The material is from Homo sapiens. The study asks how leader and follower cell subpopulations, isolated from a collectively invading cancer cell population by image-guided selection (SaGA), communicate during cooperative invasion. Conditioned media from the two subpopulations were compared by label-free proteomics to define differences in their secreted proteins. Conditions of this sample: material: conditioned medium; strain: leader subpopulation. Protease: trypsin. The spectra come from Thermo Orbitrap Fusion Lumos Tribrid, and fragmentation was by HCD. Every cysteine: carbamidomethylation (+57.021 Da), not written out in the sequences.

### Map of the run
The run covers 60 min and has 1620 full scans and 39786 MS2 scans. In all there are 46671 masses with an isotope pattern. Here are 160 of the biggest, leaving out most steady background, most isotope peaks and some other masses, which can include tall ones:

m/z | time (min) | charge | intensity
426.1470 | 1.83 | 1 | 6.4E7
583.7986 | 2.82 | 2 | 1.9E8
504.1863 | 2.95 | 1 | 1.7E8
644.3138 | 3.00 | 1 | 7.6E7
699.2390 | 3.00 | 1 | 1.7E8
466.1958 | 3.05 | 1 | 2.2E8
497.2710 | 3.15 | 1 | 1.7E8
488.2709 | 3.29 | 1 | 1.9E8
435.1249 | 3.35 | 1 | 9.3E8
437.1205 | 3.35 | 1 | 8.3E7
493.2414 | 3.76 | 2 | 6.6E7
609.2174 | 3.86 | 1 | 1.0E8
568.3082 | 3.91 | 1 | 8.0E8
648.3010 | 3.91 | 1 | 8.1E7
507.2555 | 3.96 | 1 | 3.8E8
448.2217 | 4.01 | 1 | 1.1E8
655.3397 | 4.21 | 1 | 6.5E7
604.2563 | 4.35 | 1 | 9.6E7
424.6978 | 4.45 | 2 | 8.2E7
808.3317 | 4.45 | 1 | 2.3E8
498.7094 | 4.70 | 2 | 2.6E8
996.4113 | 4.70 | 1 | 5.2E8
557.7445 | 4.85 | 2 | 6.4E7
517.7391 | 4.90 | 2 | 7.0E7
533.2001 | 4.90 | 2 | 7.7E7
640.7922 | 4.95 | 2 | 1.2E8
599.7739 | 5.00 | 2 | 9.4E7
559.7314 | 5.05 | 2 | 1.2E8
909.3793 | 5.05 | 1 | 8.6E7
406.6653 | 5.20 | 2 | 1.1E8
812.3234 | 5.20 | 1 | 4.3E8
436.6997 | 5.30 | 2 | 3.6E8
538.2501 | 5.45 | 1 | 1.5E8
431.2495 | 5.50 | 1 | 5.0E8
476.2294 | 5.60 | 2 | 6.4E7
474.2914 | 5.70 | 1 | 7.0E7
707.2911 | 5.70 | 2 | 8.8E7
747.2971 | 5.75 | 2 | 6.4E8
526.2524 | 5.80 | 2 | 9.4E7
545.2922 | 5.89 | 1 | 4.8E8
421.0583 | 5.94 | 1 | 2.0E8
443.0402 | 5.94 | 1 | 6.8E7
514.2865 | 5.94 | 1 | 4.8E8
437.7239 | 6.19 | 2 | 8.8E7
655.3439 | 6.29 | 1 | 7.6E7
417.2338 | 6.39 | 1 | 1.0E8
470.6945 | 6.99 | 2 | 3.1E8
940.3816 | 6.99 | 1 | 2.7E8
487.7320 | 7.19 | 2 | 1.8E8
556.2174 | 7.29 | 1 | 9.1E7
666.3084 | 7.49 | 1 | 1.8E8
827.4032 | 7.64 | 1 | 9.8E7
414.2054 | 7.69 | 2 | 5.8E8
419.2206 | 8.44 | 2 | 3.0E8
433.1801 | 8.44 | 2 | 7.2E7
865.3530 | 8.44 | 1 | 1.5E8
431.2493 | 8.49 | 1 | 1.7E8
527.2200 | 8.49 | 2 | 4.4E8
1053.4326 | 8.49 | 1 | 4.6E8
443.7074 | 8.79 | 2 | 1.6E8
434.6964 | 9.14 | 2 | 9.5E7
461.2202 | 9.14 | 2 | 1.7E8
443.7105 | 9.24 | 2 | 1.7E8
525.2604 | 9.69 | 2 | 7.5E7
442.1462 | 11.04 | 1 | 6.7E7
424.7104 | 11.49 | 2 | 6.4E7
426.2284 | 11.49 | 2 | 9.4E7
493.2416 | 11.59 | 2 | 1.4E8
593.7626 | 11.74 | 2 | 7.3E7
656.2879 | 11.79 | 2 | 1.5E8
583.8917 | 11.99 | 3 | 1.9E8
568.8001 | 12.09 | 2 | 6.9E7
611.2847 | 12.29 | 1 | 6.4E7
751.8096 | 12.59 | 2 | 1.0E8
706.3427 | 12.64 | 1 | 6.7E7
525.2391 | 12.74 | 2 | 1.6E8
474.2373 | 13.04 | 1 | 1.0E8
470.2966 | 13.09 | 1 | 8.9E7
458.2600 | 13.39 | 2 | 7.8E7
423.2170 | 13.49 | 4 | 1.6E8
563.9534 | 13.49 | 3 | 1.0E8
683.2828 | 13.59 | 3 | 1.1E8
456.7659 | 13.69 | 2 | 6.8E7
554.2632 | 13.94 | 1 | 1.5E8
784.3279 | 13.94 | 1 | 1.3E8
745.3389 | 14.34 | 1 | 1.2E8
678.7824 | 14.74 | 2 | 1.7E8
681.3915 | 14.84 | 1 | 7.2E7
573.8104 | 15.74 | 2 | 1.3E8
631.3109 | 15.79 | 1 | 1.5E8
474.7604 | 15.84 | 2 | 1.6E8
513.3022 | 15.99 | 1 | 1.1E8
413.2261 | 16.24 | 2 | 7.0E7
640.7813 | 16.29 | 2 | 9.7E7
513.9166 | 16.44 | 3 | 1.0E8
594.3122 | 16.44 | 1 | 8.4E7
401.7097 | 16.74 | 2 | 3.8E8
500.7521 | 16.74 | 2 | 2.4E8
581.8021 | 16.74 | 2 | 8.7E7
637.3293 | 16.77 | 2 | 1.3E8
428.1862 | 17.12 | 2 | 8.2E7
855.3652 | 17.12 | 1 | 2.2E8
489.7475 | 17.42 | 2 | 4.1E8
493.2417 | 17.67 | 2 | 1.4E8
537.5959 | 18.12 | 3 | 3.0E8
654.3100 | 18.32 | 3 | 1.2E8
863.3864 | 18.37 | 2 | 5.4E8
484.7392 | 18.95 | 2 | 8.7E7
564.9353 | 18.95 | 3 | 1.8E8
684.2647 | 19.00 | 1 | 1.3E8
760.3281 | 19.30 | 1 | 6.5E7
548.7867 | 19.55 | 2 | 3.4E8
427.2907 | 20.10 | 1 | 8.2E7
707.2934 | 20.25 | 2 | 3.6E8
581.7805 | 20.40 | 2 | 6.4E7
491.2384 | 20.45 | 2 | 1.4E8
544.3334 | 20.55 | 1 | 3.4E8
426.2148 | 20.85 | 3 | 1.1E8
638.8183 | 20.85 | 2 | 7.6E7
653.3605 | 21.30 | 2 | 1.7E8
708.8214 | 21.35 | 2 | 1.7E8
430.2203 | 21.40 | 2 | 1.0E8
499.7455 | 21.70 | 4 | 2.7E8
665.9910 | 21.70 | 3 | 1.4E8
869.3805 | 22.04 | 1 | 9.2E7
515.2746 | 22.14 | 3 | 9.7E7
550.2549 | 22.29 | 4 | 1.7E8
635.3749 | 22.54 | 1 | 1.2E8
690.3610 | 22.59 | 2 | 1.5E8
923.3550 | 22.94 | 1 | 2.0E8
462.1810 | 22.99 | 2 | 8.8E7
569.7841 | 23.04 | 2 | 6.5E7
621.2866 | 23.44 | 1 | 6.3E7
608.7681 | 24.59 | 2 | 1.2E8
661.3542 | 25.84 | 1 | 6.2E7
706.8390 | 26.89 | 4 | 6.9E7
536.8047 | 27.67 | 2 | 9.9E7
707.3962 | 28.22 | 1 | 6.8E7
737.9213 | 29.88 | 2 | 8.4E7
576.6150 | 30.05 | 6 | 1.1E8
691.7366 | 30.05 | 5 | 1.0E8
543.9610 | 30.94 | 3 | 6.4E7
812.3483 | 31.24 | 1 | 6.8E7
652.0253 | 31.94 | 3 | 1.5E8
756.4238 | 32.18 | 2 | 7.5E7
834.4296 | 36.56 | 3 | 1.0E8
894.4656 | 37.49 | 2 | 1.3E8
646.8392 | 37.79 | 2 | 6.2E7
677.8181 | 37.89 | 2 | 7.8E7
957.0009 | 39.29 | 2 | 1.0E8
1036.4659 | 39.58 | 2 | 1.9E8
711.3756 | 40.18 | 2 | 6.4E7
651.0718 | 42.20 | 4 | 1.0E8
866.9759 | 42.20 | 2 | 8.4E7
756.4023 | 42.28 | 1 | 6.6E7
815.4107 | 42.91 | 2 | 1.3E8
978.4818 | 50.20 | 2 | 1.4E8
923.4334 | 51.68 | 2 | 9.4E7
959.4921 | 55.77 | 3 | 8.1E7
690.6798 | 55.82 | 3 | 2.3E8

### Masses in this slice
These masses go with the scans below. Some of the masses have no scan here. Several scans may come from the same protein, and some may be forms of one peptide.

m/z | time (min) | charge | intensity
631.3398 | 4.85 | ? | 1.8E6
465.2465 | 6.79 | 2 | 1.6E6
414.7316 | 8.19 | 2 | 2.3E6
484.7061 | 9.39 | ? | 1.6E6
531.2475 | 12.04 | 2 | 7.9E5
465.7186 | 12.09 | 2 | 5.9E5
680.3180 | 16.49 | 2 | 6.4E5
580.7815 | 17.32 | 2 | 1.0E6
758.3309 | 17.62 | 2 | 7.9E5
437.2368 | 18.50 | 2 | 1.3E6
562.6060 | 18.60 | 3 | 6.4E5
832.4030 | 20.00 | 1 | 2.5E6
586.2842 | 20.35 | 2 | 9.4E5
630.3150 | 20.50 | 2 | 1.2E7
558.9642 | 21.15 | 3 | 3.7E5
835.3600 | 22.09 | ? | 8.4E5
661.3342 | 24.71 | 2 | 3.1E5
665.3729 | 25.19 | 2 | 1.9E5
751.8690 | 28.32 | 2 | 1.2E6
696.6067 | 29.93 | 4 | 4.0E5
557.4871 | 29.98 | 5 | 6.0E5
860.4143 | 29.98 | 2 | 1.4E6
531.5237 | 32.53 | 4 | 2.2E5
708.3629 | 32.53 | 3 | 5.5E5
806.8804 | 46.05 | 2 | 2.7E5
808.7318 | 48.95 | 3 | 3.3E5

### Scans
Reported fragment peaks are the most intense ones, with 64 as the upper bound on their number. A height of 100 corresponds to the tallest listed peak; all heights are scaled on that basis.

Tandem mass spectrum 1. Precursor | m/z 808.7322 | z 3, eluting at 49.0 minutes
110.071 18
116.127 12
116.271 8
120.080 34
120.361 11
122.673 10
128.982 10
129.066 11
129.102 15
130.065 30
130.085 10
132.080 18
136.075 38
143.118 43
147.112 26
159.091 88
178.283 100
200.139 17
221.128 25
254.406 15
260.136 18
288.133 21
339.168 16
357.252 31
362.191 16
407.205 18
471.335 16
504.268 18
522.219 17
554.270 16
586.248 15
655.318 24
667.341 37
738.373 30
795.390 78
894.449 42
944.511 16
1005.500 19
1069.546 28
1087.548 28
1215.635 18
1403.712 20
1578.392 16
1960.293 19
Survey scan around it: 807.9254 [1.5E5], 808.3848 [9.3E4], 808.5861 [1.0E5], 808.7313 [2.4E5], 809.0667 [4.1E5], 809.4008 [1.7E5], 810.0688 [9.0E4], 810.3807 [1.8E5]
Peak assignments: 159.091 (imm. W), 795.390 (y7+), 894.449 (y8+), 136.075 (imm. Y), 667.341 (y5+), 120.080 (imm. F), 738.373 (y6+), 1087.548 (b10+), 1069.546 (b10-H2O+), 147.112 (y1+), 221.128 (a2+), 655.318 (b6+), 288.133 (internal TW), 1005.500 (y9-NH3+), 110.071 (imm. H), 407.205 (internal PTHA), 504.268 (y4+), 554.270 (internal PTHAF), 129.102 (y1-H2O+), 129.066 (internal GA), 130.085 (y1-NH3+)
Top candidate: FTPTHAFLATWEQVGAYEEVK (prob. 90%)
Source protein: Nidogen-2 (NID2, Q14112)

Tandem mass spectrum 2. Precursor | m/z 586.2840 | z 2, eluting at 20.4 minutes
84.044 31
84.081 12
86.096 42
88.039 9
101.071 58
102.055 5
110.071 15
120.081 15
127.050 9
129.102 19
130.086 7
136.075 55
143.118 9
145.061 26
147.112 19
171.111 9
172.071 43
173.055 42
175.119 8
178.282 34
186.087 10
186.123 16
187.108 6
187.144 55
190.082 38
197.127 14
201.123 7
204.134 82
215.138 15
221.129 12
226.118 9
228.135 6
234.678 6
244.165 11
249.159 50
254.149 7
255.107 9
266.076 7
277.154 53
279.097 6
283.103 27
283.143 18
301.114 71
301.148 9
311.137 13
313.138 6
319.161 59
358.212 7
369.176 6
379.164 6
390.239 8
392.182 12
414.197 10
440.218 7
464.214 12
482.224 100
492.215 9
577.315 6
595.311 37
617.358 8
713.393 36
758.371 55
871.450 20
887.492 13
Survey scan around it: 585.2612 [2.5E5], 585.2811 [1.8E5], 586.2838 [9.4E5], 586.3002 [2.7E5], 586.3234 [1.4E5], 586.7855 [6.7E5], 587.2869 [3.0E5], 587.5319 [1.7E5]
Peak assignments: 482.224 (y4+), 204.134 (y2+), 301.114 (b3+), 319.161 (y3+), 101.071 (imm. Q), 136.075 (imm. Y), 758.371 (y6+), 277.154 (internal IY), 249.159 (internal IY-CO), 86.096 (imm. L/I), 173.055 (b2+), 595.311 (y5+), 84.044 (imm. Q-NH3), 283.103 (b3-H2O+), 145.061 (a2+), 871.450 (y7+), 129.102 (y1-H2O+), 147.112 (y1+), 186.123 (y2-H2O+), 464.214 (y4-H2O+), 84.081 (imm. K-NH3), 392.182 (internal IYD), 186.087 (internal GQ), 414.197 (b4+), 301.148 (y3-H2O+), 88.039 (a1+), 390.239 (internal IYI), 440.218 (internal YIY), 130.086 (y1-NH3+), 279.097 (internal YD), 187.108 (y2-NH3+)
Top candidate: DGQIYIYDGK (prob. 99%)
Source protein: WD repeat-containing protein 1 (WDR1, O75083)

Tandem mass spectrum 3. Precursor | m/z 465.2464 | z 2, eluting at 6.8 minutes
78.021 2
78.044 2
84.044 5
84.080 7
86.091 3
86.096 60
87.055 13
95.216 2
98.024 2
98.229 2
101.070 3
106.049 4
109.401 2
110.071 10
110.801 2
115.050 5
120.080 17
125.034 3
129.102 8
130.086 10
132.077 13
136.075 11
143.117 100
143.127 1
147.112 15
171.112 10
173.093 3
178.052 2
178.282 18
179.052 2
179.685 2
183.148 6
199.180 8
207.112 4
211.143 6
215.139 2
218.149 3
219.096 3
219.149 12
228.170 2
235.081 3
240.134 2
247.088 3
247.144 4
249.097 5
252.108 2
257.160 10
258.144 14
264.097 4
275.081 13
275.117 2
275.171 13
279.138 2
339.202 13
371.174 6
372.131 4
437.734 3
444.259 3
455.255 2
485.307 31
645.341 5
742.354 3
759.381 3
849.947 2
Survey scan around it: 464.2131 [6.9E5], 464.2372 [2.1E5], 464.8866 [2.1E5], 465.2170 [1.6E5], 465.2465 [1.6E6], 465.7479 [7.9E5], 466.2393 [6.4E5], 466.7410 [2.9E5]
Peak assignments: 143.117 (a2+), 86.096 (imm. L/I), 485.307 (y4+), 147.112 (y1+), 258.144 (y2-NH3+), 275.081 (internal NC), 275.171 (y2+), 87.055 (imm. N), 339.202 (internal PIQ), 171.112 (b2+), 130.086 (y1-NH3+), 257.160 (a3+), 129.102 (y1-H2O+), 84.080 (imm. K-NH3), 371.174 (internal CPI), 183.148 (internal PI-CO), 211.143 (internal PI), 84.044 (imm. Q-NH3), 645.341 (y5+), 372.131 (internal NCP), 101.070 (imm. Q), 759.381 (y6+), 742.354 (y6-NH3+), 247.088 (internal NC-CO)
Top candidate: GINCPIQK (prob. 98%)
Source protein: NPC intracellular cholesterol transporter 2 (NPC2, P61916)

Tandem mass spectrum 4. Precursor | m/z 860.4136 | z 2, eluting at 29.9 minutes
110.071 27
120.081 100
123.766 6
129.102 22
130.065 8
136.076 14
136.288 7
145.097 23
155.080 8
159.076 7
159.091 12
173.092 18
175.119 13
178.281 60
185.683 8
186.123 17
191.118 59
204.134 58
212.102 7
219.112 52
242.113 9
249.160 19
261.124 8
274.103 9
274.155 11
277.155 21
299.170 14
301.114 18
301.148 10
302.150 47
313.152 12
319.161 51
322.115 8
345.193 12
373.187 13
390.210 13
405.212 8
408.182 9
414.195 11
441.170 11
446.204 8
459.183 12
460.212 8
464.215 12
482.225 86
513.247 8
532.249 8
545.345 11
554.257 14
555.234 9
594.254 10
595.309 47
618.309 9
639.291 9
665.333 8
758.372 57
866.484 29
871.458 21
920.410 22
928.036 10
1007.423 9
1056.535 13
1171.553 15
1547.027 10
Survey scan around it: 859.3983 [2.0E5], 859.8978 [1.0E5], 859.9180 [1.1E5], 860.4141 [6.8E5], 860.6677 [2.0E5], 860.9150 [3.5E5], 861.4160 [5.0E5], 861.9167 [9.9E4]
Against scan 2, this peptide measures about 548.26 Da heavier. Shared peaks include that scan's y2+, y3+, y4+, y5+, y6+ and y7+.
Peak assignments: 120.081 (imm. F), 482.225 (y4+), 191.118 (a2+), 204.134 (y2+), 758.372 (y6+), 219.112 (b2+), 319.161 (y3+), 302.150 (b3-H2O+), 595.309 (y5+), 145.097 (internal AT-CO), 129.102 (y1-H2O+), 871.458 (y7+), 277.155 (internal IY), 249.160 (internal IY-CO), 173.092 (internal AT), 301.114 (internal DGQ), 186.123 (y2-H2O+), 1171.553 (y10+), 136.076 (imm. Y), 299.170 (internal GQI), 373.187 (b4-H2O+), 1056.535 (y9+), 464.215 (y4-H2O+), 414.195 (internal DGQI), 301.148 (y3-H2O+), 274.103 (internal SAD), 460.212 (b5-H2O+), 405.212 (internal QIY), 155.080 (internal AT-H2O), 159.076 (internal AS)
Top candidate: FATASADGQIYIYDGK (prob. 99%)
Source protein: WD repeat-containing protein 1 (WDR1, O75083)

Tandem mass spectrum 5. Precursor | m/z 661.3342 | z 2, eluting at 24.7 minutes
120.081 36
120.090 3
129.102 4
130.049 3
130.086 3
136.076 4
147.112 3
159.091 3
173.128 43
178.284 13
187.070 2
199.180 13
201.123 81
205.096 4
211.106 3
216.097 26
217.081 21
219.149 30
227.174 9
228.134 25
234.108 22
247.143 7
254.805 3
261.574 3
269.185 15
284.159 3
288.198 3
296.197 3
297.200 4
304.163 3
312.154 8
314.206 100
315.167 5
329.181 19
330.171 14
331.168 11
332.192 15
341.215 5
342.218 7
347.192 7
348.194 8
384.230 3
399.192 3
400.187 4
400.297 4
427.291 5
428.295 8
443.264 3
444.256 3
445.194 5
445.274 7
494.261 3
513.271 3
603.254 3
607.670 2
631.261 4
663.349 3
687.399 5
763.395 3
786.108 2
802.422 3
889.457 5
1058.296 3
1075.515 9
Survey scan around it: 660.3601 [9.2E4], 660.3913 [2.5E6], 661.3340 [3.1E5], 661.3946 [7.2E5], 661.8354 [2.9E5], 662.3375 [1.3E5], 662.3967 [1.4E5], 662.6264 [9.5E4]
Peak assignments: 120.081 (imm. F), 219.149 (a2+), 332.192 (y3+), 1075.515 (y10+), 445.274 (y4+), 247.143 (b2+), 889.457 (y8+), 315.167 (y3-NH3+), 687.399 (y6+), 129.102 (y1-H2O+), 304.163 (b3+), 147.112 (y1+), 802.422 (y7+), 130.086 (y1-NH3+)
Top candidate: VFGESDELIGQK (prob. 95%)
Source protein: Triosephosphate isomerase (TPI1, P60174)

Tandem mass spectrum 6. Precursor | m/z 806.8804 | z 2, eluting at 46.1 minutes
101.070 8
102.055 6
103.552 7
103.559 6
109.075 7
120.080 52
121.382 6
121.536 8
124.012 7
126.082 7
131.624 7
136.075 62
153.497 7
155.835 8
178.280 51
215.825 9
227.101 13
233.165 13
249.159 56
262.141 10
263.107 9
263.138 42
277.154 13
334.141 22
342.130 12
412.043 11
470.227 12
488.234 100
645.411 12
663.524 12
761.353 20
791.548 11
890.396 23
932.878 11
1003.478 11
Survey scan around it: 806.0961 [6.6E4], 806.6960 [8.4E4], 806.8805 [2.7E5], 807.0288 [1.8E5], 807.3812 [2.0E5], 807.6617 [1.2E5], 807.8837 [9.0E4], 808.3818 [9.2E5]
Peak assignments: 488.234 (y4+), 136.075 (imm. Y), 249.159 (a2+), 120.080 (imm. F), 890.396 (y7+), 334.141 (internal FDA), 761.353 (y6+), 277.154 (b2+), 227.101 (internal PE), 342.130 (internal PED), 470.227 (y4-H2O+), 1003.478 (y8+), 262.141 (y2+), 102.055 (imm. E)
Top candidate: LYFDALECLPEDK (prob. 99%)
Source protein: Ubiquitin-like modifier-activating enzyme 1 (UBA1, P22314)

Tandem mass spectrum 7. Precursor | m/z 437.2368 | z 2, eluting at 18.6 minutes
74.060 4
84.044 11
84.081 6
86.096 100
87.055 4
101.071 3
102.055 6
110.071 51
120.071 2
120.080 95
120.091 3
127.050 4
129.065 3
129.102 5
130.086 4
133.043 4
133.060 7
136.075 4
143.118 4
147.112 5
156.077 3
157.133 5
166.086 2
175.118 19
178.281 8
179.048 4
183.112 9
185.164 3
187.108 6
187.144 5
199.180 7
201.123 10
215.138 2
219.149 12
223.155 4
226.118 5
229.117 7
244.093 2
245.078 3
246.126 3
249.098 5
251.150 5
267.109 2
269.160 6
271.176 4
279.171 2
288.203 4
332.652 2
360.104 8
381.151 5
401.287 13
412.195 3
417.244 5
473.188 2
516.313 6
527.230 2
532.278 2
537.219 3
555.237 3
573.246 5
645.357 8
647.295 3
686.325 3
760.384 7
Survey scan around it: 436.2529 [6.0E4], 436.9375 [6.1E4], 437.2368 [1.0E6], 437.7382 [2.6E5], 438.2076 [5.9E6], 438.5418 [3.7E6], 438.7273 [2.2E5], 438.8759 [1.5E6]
Peak assignments: 86.096 (imm. L/I), 175.118 (y1+), 401.287 (y3+), 84.044 (imm. E-H2O), 201.123 (a2+), 645.357 (y5+), 360.104 (internal DED), 760.384 (y6+), 229.117 (b2+), 102.055 (imm. E), 516.313 (y4+), 288.203 (y2+), 271.176 (y2-NH3+), 473.188 (b4+)
Top candidate: LDEDLIR (prob. 99%)
Source protein: Ubiquitin-like modifier-activating enzyme 1 (UBA1, P22314) (or a close relative)

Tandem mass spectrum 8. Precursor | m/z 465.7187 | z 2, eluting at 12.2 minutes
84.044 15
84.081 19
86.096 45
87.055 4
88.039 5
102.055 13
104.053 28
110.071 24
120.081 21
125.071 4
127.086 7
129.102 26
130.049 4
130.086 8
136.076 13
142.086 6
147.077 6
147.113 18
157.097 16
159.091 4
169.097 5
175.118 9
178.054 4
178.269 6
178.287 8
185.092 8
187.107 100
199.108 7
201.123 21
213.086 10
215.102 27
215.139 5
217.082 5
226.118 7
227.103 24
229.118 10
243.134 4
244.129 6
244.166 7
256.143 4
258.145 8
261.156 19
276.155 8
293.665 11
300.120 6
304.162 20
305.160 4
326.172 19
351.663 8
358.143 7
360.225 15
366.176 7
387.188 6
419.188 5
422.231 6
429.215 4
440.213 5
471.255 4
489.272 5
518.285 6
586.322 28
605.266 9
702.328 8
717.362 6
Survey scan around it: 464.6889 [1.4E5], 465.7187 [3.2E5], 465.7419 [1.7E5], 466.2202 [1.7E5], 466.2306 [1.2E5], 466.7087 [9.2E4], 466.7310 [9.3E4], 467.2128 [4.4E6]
Peak assignments: 201.123 (a2+), 304.162 (y2+), 326.172 (b3+), 84.044 (imm. E-H2O), 102.055 (imm. E), 229.118 (b2+), 175.118 (y1+), 605.266 (y4+), 351.663 (y5++), 88.039 (imm. D), 419.188 (y3+), 159.091 (imm. W)
Top candidate: VEPWDER (prob. 60%); else none of these (prob. 40%)
Source protein: Nidogen-2 (NID2, Q14112), if the peptide is right

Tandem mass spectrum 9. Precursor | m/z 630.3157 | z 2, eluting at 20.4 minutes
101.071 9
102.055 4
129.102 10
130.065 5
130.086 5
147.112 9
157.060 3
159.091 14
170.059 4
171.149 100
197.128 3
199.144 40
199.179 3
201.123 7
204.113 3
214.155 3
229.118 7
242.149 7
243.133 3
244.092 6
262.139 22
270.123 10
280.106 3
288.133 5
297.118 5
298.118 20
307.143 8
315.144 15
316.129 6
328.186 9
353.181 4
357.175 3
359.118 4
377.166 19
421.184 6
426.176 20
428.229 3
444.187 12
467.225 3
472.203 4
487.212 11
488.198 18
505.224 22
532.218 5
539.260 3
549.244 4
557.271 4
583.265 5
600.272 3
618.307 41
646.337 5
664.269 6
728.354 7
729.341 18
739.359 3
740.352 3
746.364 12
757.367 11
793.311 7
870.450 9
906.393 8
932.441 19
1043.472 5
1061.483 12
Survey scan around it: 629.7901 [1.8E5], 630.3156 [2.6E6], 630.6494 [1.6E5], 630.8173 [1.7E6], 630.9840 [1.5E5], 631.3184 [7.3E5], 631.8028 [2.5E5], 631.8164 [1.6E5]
Peak assignments: 171.149 (a2+), 618.307 (y5+), 199.144 (b2+), 262.139 (y2+), 505.224 (y4+), 426.176 (internal EWQ-H2O), 298.118 (internal EW-H2O), 377.166 (y3+), 932.441 (y7+), 729.341 (y6-NH3+), 488.198 (y4-NH3+), 315.144 (internal WQ), 159.091 (imm. W), 444.187 (internal EWQ), 746.364 (y6+), 1061.483 (y8+), 487.212 (y4-H2O+), 129.102 (y1-H2O+), 147.112 (y1+), 328.186 (b3+), 101.071 (imm. Q), 728.354 (y6-H2O+), 242.149 (internal QL), 201.123 (internal VE-CO), 229.118 (internal VE), 316.129 (internal EW), 244.092 (internal QD), 288.133 (internal EW-CO), 130.086 (y1-NH3+), 1043.472 (y8-H2O+), 102.055 (imm. E), 359.118 (internal QDD), 557.271 (internal EWQL), 472.203 (internal LQDD), 428.229 (internal WQL), 214.155 (internal QL-CO), 357.175 (internal LQD)
Top candidate: VVEWQLQDDK (prob. 99%)
Source protein: NPC intracellular cholesterol transporter 2 (NPC2, P61916)

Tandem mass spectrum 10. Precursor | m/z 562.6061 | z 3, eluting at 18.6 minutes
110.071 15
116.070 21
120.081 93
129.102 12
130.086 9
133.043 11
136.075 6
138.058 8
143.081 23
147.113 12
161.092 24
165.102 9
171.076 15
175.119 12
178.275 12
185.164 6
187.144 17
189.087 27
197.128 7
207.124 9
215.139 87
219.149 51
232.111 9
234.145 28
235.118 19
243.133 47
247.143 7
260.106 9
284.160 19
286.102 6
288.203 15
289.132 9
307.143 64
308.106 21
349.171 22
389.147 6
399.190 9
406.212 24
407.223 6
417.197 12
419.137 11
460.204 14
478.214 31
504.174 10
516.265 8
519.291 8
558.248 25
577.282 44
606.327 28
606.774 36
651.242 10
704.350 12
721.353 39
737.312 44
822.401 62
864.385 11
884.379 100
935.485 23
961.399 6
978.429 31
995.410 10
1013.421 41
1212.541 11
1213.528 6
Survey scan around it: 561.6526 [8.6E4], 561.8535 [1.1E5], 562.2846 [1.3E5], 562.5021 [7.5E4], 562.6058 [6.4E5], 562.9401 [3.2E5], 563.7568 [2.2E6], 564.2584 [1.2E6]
Peak assignments: 120.081 (imm. F), 219.149 (a2+), 606.774 (y10++), 978.429 (y8+), 558.248 (y9++), 110.071 (imm. H), 288.203 (y2+), 175.119 (y1+), 704.350 (y6+), 133.043 (imm. C(cam)), 1212.541 (y10+), 864.385 (y7+), 247.143 (b2+), 961.399 (y8-NH3+)
Top candidate: FVGGIPHNCGETELR (prob. 99%)
Source protein: DAZ-associated protein 1 (DAZAP1, Q96EP5)

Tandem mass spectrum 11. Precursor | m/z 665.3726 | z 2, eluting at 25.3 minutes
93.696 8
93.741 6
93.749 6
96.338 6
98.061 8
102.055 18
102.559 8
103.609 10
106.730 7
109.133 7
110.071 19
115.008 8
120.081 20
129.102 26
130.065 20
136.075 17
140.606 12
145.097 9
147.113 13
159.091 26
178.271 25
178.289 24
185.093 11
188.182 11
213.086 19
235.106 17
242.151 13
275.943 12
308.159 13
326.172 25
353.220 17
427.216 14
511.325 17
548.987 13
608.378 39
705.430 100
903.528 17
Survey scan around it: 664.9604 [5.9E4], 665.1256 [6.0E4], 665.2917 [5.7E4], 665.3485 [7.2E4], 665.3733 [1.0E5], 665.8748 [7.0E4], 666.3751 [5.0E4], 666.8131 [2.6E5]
Peak assignments: 705.430 (y7+), 608.378 (y6+), 129.102 (y1-H2O+), 326.172 (b3+), 213.086 (b2+), 353.220 (y7++), 511.325 (y5+), 903.528 (y9+), 427.216 (b4+), 147.113 (y1+), 308.159 (b3-H2O+), 185.093 (a2+)
Top candidate: DPLTPTPPPPVAK (prob. 99%)
Source protein: Isoform 2 of Arf-GAP with SH3 domain, ANK repeat and PH domain-containing protein 2 (ASAP2, O43150-2)

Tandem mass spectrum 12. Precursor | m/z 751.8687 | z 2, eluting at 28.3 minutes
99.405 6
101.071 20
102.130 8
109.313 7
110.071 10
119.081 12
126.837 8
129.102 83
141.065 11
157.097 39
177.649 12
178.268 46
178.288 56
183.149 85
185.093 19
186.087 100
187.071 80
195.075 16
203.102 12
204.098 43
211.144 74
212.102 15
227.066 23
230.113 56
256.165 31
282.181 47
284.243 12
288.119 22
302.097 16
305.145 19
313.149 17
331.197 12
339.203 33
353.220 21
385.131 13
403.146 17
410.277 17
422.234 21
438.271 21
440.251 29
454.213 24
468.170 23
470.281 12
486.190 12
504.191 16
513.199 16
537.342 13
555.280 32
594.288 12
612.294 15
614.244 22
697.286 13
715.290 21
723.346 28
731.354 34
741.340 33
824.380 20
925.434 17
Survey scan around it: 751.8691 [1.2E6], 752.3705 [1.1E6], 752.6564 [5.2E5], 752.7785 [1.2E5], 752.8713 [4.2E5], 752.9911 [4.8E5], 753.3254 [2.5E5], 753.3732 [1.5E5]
Peak assignments: 186.087 (y2-H2O+), 129.102 (a2+), 187.071 (y2-NH3+), 230.113 (internal AGT), 282.181 (internal PLA), 204.098 (y2+), 157.097 (b2+), 339.203 (internal PLAG), 555.280 (internal PLAGTD), 256.165 (b3+), 440.251 (internal PLAGT), 288.119 (y3-NH3+), 353.220 (b4+), 101.071 (imm. Q), 305.145 (y3+), 403.146 (internal TDGE), 302.097 (internal DGE), 212.102 (internal AGT-H2O), 537.342 (b6+)
Top candidate: GVVPLAGTDGETTTQG (prob. 90%)
Source protein: Fructose-bisphosphate aldolase C (ALDOC, P09972)

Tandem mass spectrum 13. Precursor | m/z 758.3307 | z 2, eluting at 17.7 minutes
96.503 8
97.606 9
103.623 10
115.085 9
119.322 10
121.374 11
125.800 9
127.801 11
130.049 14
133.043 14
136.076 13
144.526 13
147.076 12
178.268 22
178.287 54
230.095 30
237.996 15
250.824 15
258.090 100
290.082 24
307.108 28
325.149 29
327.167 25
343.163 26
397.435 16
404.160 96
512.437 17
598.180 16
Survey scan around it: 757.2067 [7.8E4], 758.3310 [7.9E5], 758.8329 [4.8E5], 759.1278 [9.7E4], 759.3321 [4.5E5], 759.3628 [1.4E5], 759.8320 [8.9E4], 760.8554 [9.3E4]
Peak assignments: 404.160 (y3+), 325.149 (b3-H2O+), 307.108 (y2+), 343.163 (b3+), 327.167 (internal PTQ), 290.082 (y2-NH3+), 133.043 (imm. C(cam)), 130.049 (y1-NH3+), 147.076 (y1+)
Top candidate: EVNVSPCPTQPCQ (prob. 70%); else none of these (prob. 30%)
Source protein: NPC intracellular cholesterol transporter 2 (NPC2, P61916), if the peptide is right

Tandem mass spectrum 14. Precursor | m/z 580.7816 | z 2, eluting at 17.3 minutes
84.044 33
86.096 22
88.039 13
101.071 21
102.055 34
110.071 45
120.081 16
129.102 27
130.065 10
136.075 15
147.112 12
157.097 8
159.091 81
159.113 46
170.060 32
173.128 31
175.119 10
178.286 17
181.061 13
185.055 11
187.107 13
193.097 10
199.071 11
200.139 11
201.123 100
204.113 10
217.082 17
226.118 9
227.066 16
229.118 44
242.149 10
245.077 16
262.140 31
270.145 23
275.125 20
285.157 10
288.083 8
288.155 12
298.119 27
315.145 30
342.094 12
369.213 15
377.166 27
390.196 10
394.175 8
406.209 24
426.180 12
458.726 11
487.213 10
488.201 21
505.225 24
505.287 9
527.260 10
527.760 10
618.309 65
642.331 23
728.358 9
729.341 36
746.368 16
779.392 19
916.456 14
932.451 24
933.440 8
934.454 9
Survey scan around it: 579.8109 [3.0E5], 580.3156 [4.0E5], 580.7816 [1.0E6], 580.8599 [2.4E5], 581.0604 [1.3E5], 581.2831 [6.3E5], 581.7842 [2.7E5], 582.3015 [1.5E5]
Compared with scan 9, the neutral mass is about 99.07 Da lighter. Recurring here: scan 9's y1+, y2+, y3+, y4+, y5+, y6+ and y7+. Shifted by that mass: that scan's b3+ to 229.118 (b2+ here).
Peak assignments: 201.123 (a2+), 159.091 (imm. W), 618.309 (y5+), 229.118 (b2+), 729.341 (y6-NH3+), 102.055 (imm. E), 84.044 (imm. E-H2O), 262.140 (y2+), 129.102 (y1-H2O+), 377.166 (y3+), 505.225 (y4+), 932.451 (y7+), 86.096 (imm. L/I), 101.071 (imm. Q), 488.201 (y4-NH3+), 746.368 (y6+), 88.039 (imm. D), 147.112 (y1+), 487.213 (y4-H2O+), 728.358 (y6-H2O+)
Top candidate: VEWQLQDDK (prob. 99%)
Source protein: NPC intracellular cholesterol transporter 2 (NPC2, P61916)

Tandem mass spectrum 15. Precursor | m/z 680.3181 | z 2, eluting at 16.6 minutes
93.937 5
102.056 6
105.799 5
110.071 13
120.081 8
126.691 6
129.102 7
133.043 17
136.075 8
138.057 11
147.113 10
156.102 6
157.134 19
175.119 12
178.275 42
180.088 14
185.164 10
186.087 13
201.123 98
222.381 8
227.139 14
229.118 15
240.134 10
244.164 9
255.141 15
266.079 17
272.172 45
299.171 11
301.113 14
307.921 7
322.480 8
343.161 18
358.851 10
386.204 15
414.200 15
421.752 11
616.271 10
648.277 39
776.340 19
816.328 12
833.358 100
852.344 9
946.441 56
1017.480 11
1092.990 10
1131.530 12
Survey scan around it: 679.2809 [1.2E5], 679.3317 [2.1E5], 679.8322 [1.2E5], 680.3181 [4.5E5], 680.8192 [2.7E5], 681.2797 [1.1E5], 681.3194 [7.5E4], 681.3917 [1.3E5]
Peak assignments: 833.358 (y7+), 201.123 (a2+), 946.441 (y8+), 272.172 (y2+), 648.277 (y5+), 776.340 (y6+), 343.161 (b4+), 133.043 (imm. C(cam)), 386.204 (a5+), 229.118 (b2+), 414.200 (b5+), 186.087 (internal GQ), 175.119 (y1+), 1131.530 (y11+), 816.328 (y7-NH3+), 1017.480 (y9+), 299.171 (internal LGQ), 102.056 (imm. E)
Top candidate: DIGGALGQSCEPR (prob. 99%)
Source protein: Laminin subunit alpha-5 (LAMA5, O15230)

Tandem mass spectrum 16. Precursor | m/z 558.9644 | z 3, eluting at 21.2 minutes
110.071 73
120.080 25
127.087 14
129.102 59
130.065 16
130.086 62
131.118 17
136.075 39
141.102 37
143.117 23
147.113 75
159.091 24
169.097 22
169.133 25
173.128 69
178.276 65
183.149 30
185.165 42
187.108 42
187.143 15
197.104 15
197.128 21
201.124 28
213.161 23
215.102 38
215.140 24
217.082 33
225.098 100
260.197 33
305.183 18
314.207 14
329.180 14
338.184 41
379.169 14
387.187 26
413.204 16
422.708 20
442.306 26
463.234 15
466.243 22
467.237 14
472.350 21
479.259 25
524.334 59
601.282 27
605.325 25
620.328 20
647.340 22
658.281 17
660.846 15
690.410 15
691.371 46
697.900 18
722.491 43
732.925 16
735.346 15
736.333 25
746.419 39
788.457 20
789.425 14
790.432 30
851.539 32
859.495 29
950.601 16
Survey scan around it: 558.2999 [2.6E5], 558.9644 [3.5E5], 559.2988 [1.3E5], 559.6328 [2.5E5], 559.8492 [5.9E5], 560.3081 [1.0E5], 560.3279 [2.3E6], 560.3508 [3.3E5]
Peak assignments: 225.098 (b2+), 147.113 (y1+), 110.071 (imm. H), 130.086 (y1-NH3+), 129.102 (y1-H2O+), 338.184 (b3+), 260.197 (y2+), 601.282 (b11++), 605.325 (y11++), 466.243 (b4+), 735.346 (b7+), 660.846 (y12-NH3++), 197.104 (a2+), 690.410 (y6+)
Top candidate: SHLQPGDHLTDITLK (prob. 99%)
Source protein: Lysine--tRNA ligase (KARS1, Q15046)

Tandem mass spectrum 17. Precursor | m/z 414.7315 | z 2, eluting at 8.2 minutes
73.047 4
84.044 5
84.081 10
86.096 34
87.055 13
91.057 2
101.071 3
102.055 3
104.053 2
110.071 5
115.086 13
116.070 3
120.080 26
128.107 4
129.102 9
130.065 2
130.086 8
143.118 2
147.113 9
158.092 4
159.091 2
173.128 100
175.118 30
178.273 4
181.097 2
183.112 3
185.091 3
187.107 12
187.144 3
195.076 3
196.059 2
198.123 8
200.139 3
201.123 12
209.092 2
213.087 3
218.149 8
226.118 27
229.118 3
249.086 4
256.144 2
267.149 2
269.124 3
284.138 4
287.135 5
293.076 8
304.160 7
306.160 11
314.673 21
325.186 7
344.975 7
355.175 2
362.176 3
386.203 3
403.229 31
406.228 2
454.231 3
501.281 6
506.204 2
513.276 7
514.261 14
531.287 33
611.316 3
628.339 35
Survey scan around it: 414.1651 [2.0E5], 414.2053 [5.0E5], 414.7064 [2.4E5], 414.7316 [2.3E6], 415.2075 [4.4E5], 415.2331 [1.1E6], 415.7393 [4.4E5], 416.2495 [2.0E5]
Peak assignments: 173.128 (a2+), 628.339 (y5+), 86.096 (imm. L/I), 531.287 (y4+), 403.229 (y3+), 175.118 (y1+), 226.118 (internal PQ), 314.673 (y5++), 514.261 (y4-NH3+), 201.123 (b2+), 306.160 (y5-NH3++), 198.123 (internal PQ-CO), 304.160 (y2+), 325.186 (internal PQV), 513.276 (y4-H2O+), 84.044 (imm. E-H2O), 287.135 (y2-NH3+), 158.092 (y1-NH3+), 102.055 (imm. E), 229.118 (internal VE), 454.231 (internal PQVE), 101.071 (imm. Q), 611.316 (y5-NH3+), 386.203 (y3-NH3+), 183.112 (b2-H2O+)
Top candidate: SLPQVER (prob. 99%)
Source protein: WD repeat-containing protein 1 (WDR1, O75083)

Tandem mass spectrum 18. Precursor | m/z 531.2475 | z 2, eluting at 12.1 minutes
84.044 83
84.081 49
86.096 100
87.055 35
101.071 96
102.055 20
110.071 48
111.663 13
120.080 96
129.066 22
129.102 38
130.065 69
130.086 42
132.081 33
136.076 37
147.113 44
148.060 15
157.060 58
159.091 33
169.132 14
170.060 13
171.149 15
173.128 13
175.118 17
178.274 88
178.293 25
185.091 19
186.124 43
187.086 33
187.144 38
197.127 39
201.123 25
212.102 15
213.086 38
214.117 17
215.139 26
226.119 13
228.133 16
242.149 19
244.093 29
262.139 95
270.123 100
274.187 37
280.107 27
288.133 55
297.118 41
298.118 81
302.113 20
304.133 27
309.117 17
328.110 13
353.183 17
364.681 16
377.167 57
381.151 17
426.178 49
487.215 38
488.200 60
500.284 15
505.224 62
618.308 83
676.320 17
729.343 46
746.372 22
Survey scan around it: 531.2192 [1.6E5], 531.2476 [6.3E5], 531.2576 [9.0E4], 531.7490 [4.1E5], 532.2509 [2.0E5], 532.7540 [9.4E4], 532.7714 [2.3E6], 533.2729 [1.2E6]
Compared with scan 14, this peptide measures about 99.07 Da lighter. Recurring here: that scan's y1+, y2+, y3+, y4+, y5+ and y6+.
Peak assignments: 86.096 (imm. L/I), 101.071 (imm. Q), 262.139 (y2+), 84.044 (imm. E-H2O), 618.308 (y5+), 298.118 (b2-H2O+), 505.224 (y4+), 488.200 (y4-NH3+), 377.167 (y3+), 288.133 (a2+), 426.178 (b3-H2O+), 84.081 (imm. K-NH3), 729.343 (y6-NH3+), 147.113 (y1+), 130.086 (y1-NH3+), 129.102 (y1-H2O+), 487.215 (y4-H2O+), 159.091 (imm. W), 746.372 (y6+), 102.055 (a1+), 364.681 (y6-H2O++)
Top candidate: EWQLQDDK (prob. 99%)
Source protein: NPC intracellular cholesterol transporter 2 (NPC2, P61916)

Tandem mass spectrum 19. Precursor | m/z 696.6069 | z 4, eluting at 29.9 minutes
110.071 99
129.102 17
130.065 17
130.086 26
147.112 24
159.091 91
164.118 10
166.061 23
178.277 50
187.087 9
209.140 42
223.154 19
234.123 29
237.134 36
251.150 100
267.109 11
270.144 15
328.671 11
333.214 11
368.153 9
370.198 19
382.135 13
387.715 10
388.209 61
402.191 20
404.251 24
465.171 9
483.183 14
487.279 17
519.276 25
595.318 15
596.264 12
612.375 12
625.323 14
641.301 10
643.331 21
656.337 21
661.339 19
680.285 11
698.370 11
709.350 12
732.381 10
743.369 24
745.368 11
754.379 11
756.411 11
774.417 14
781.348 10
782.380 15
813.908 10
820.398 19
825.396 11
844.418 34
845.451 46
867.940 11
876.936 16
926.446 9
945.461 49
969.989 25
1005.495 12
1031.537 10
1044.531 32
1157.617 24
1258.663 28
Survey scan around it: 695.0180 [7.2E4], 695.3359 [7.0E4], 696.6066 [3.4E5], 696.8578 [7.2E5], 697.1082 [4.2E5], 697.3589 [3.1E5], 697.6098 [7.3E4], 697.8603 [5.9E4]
Peak assignments: 251.150 (b2+), 110.071 (imm. H), 159.091 (imm. W), 388.209 (b3+), 945.461 (y9+), 845.451 (b8+), 209.140 (internal HV-CO), 237.134 (internal HV), 844.418 (y8+), 1044.531 (y10+), 1258.663 (y12+), 130.086 (y1-NH3+), 519.276 (y5+), 969.989 (y17++), 1157.617 (y11+), 147.112 (y1+), 743.369 (y7+), 404.251 (y4+), 643.331 (b6-H2O+), 656.337 (y6+), 223.154 (a2+), 370.198 (b3-H2O+), 661.339 (b6+), 820.398 (y15++), 487.279 (b4+), 129.102 (y1-H2O+), 876.936 (y16++), 774.417 (b7+), 483.183 (internal DEHT), 382.135 (internal DEH), 1005.495 (y18++), 333.214 (y3+), 328.671 (y6++), 756.411 (b7-H2O+), 267.109 (internal EH), 698.370 (y13++), 754.379 (b13-H2O++), 867.940 (y16-H2O++), 813.908 (b14++), 1031.537 (b9+), 387.715 (b7++), 368.153 (internal EHT)
Top candidate: LHHVSSLAWLDEHTLVTTSHDASVK (prob. 99%)
Source protein: WD repeat-containing protein 1 (WDR1, O75083)

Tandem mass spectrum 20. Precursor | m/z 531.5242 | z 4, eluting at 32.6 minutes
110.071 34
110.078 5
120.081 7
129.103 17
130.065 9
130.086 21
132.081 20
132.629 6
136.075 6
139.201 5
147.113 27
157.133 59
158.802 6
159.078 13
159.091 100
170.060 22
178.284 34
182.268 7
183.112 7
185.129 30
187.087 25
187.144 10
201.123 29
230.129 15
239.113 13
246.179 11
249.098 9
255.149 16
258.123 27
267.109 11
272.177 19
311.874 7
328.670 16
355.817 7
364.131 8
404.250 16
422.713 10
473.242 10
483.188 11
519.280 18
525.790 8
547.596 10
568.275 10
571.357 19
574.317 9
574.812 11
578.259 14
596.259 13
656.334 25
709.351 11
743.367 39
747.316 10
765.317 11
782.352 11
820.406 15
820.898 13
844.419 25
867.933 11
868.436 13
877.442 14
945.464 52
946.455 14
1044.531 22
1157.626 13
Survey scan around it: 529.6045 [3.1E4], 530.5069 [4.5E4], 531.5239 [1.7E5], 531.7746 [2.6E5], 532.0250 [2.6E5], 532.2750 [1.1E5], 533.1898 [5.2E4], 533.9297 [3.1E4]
Compared with scan 19, the neutral mass is about 660.33 Da lighter. Shared peaks include scan 19's y6+, y6++, y7+, y8+, y9+, y10+, y11+ and y15++.
Peak assignments: 159.091 (imm. W), 157.133 (a2+), 945.464 (y9+), 743.367 (y7+), 110.071 (imm. H), 185.129 (b2+), 201.123 (internal VT), 147.113 (y1+), 258.123 (internal AW), 656.334 (y6+), 844.419 (y8+), 1044.531 (y10+), 130.086 (y1-NH3+), 519.280 (y5+), 129.103 (y1-H2O+), 328.670 (y6++), 404.250 (y4+), 230.129 (internal AW-CO), 820.406 (y15++), 239.113 (internal HT), 1157.626 (y11+), 159.078 (internal AS), 868.436 (y16-NH3++), 267.109 (internal EH), 246.179 (y2+), 867.933 (y16-H2O++), 422.713 (y8++), 473.242 (y9++), 249.098 (internal EH-H2O), 183.112 (internal VT-H2O)
Top candidate: LAWLDEHTLVTTSHDASVK (prob. 99%)
Source protein: WD repeat-containing protein 1 (WDR1, O75083)

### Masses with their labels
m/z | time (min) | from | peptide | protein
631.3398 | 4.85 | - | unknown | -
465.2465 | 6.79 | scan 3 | GINCPIQK | NPC2
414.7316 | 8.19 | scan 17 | SLPQVER | WDR1
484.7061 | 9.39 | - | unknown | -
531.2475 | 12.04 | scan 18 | EWQLQDDK | NPC2
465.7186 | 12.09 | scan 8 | VEPWDER (uncertain) | NID2, if the peptide is right
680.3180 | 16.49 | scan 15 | DIGGALGQSCEPR | LAMA5
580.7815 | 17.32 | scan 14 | VEWQLQDDK | NPC2
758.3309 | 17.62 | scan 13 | EVNVSPCPTQPCQ (uncertain) | NPC2, if the peptide is right
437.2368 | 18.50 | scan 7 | LDEDLIR | UBA1 (or a close relative)
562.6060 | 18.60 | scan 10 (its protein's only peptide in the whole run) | FVGGIPHNCGETELR | DAZAP1 (rests on one peptide)
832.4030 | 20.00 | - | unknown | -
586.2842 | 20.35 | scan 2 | DGQIYIYDGK | WDR1
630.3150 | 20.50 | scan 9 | VVEWQLQDDK | NPC2
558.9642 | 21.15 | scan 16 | SHLQPGDHLTDITLK | KARS1
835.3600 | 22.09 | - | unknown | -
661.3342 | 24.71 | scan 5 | VFGESDELIGQK | TPI1
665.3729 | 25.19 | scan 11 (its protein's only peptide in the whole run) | DPLTPTPPPPVAK | ASAP2 (rests on one peptide)
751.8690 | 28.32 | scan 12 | GVVPLAGTDGETTTQG | ALDOC
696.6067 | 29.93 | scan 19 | LHHVSSLAWLDEHTLVTTSHDASVK | WDR1
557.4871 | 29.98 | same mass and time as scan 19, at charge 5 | LHHVSSLAWLDEHTLVTTSHDASVK | WDR1
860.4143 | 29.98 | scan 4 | FATASADGQIYIYDGK | WDR1
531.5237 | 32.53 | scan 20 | LAWLDEHTLVTTSHDASVK | WDR1
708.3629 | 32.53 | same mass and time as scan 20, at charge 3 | LAWLDEHTLVTTSHDASVK | WDR1
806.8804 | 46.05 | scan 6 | LYFDALECLPEDK | UBA1
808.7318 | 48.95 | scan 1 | FTPTHAFLATWEQVGAYEEVK | NID2

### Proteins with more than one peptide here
- Scans 2, 4, 17, 19 and 20: 5 peptides of WD repeat-containing protein 1 (WDR1, O75083). These scans cover residues 11-17, 204-219 and 576-600 of its 606 residues.
- Scans 3, 9, 14 and 18: 4 peptides of NPC intracellular cholesterol transporter 2 (NPC2, P61916). These scans cover residues 96-103 and 125-134 of its 151 residues. Scan 13 may belong here too.
- Scans 6 and 7: 2 peptides of Ubiquitin-like modifier-activating enzyme 1 (UBA1, P22314). These scans cover residues 378-384 and 424-436 of its 1058 residues. 1 of the peptides could also come from a close relative.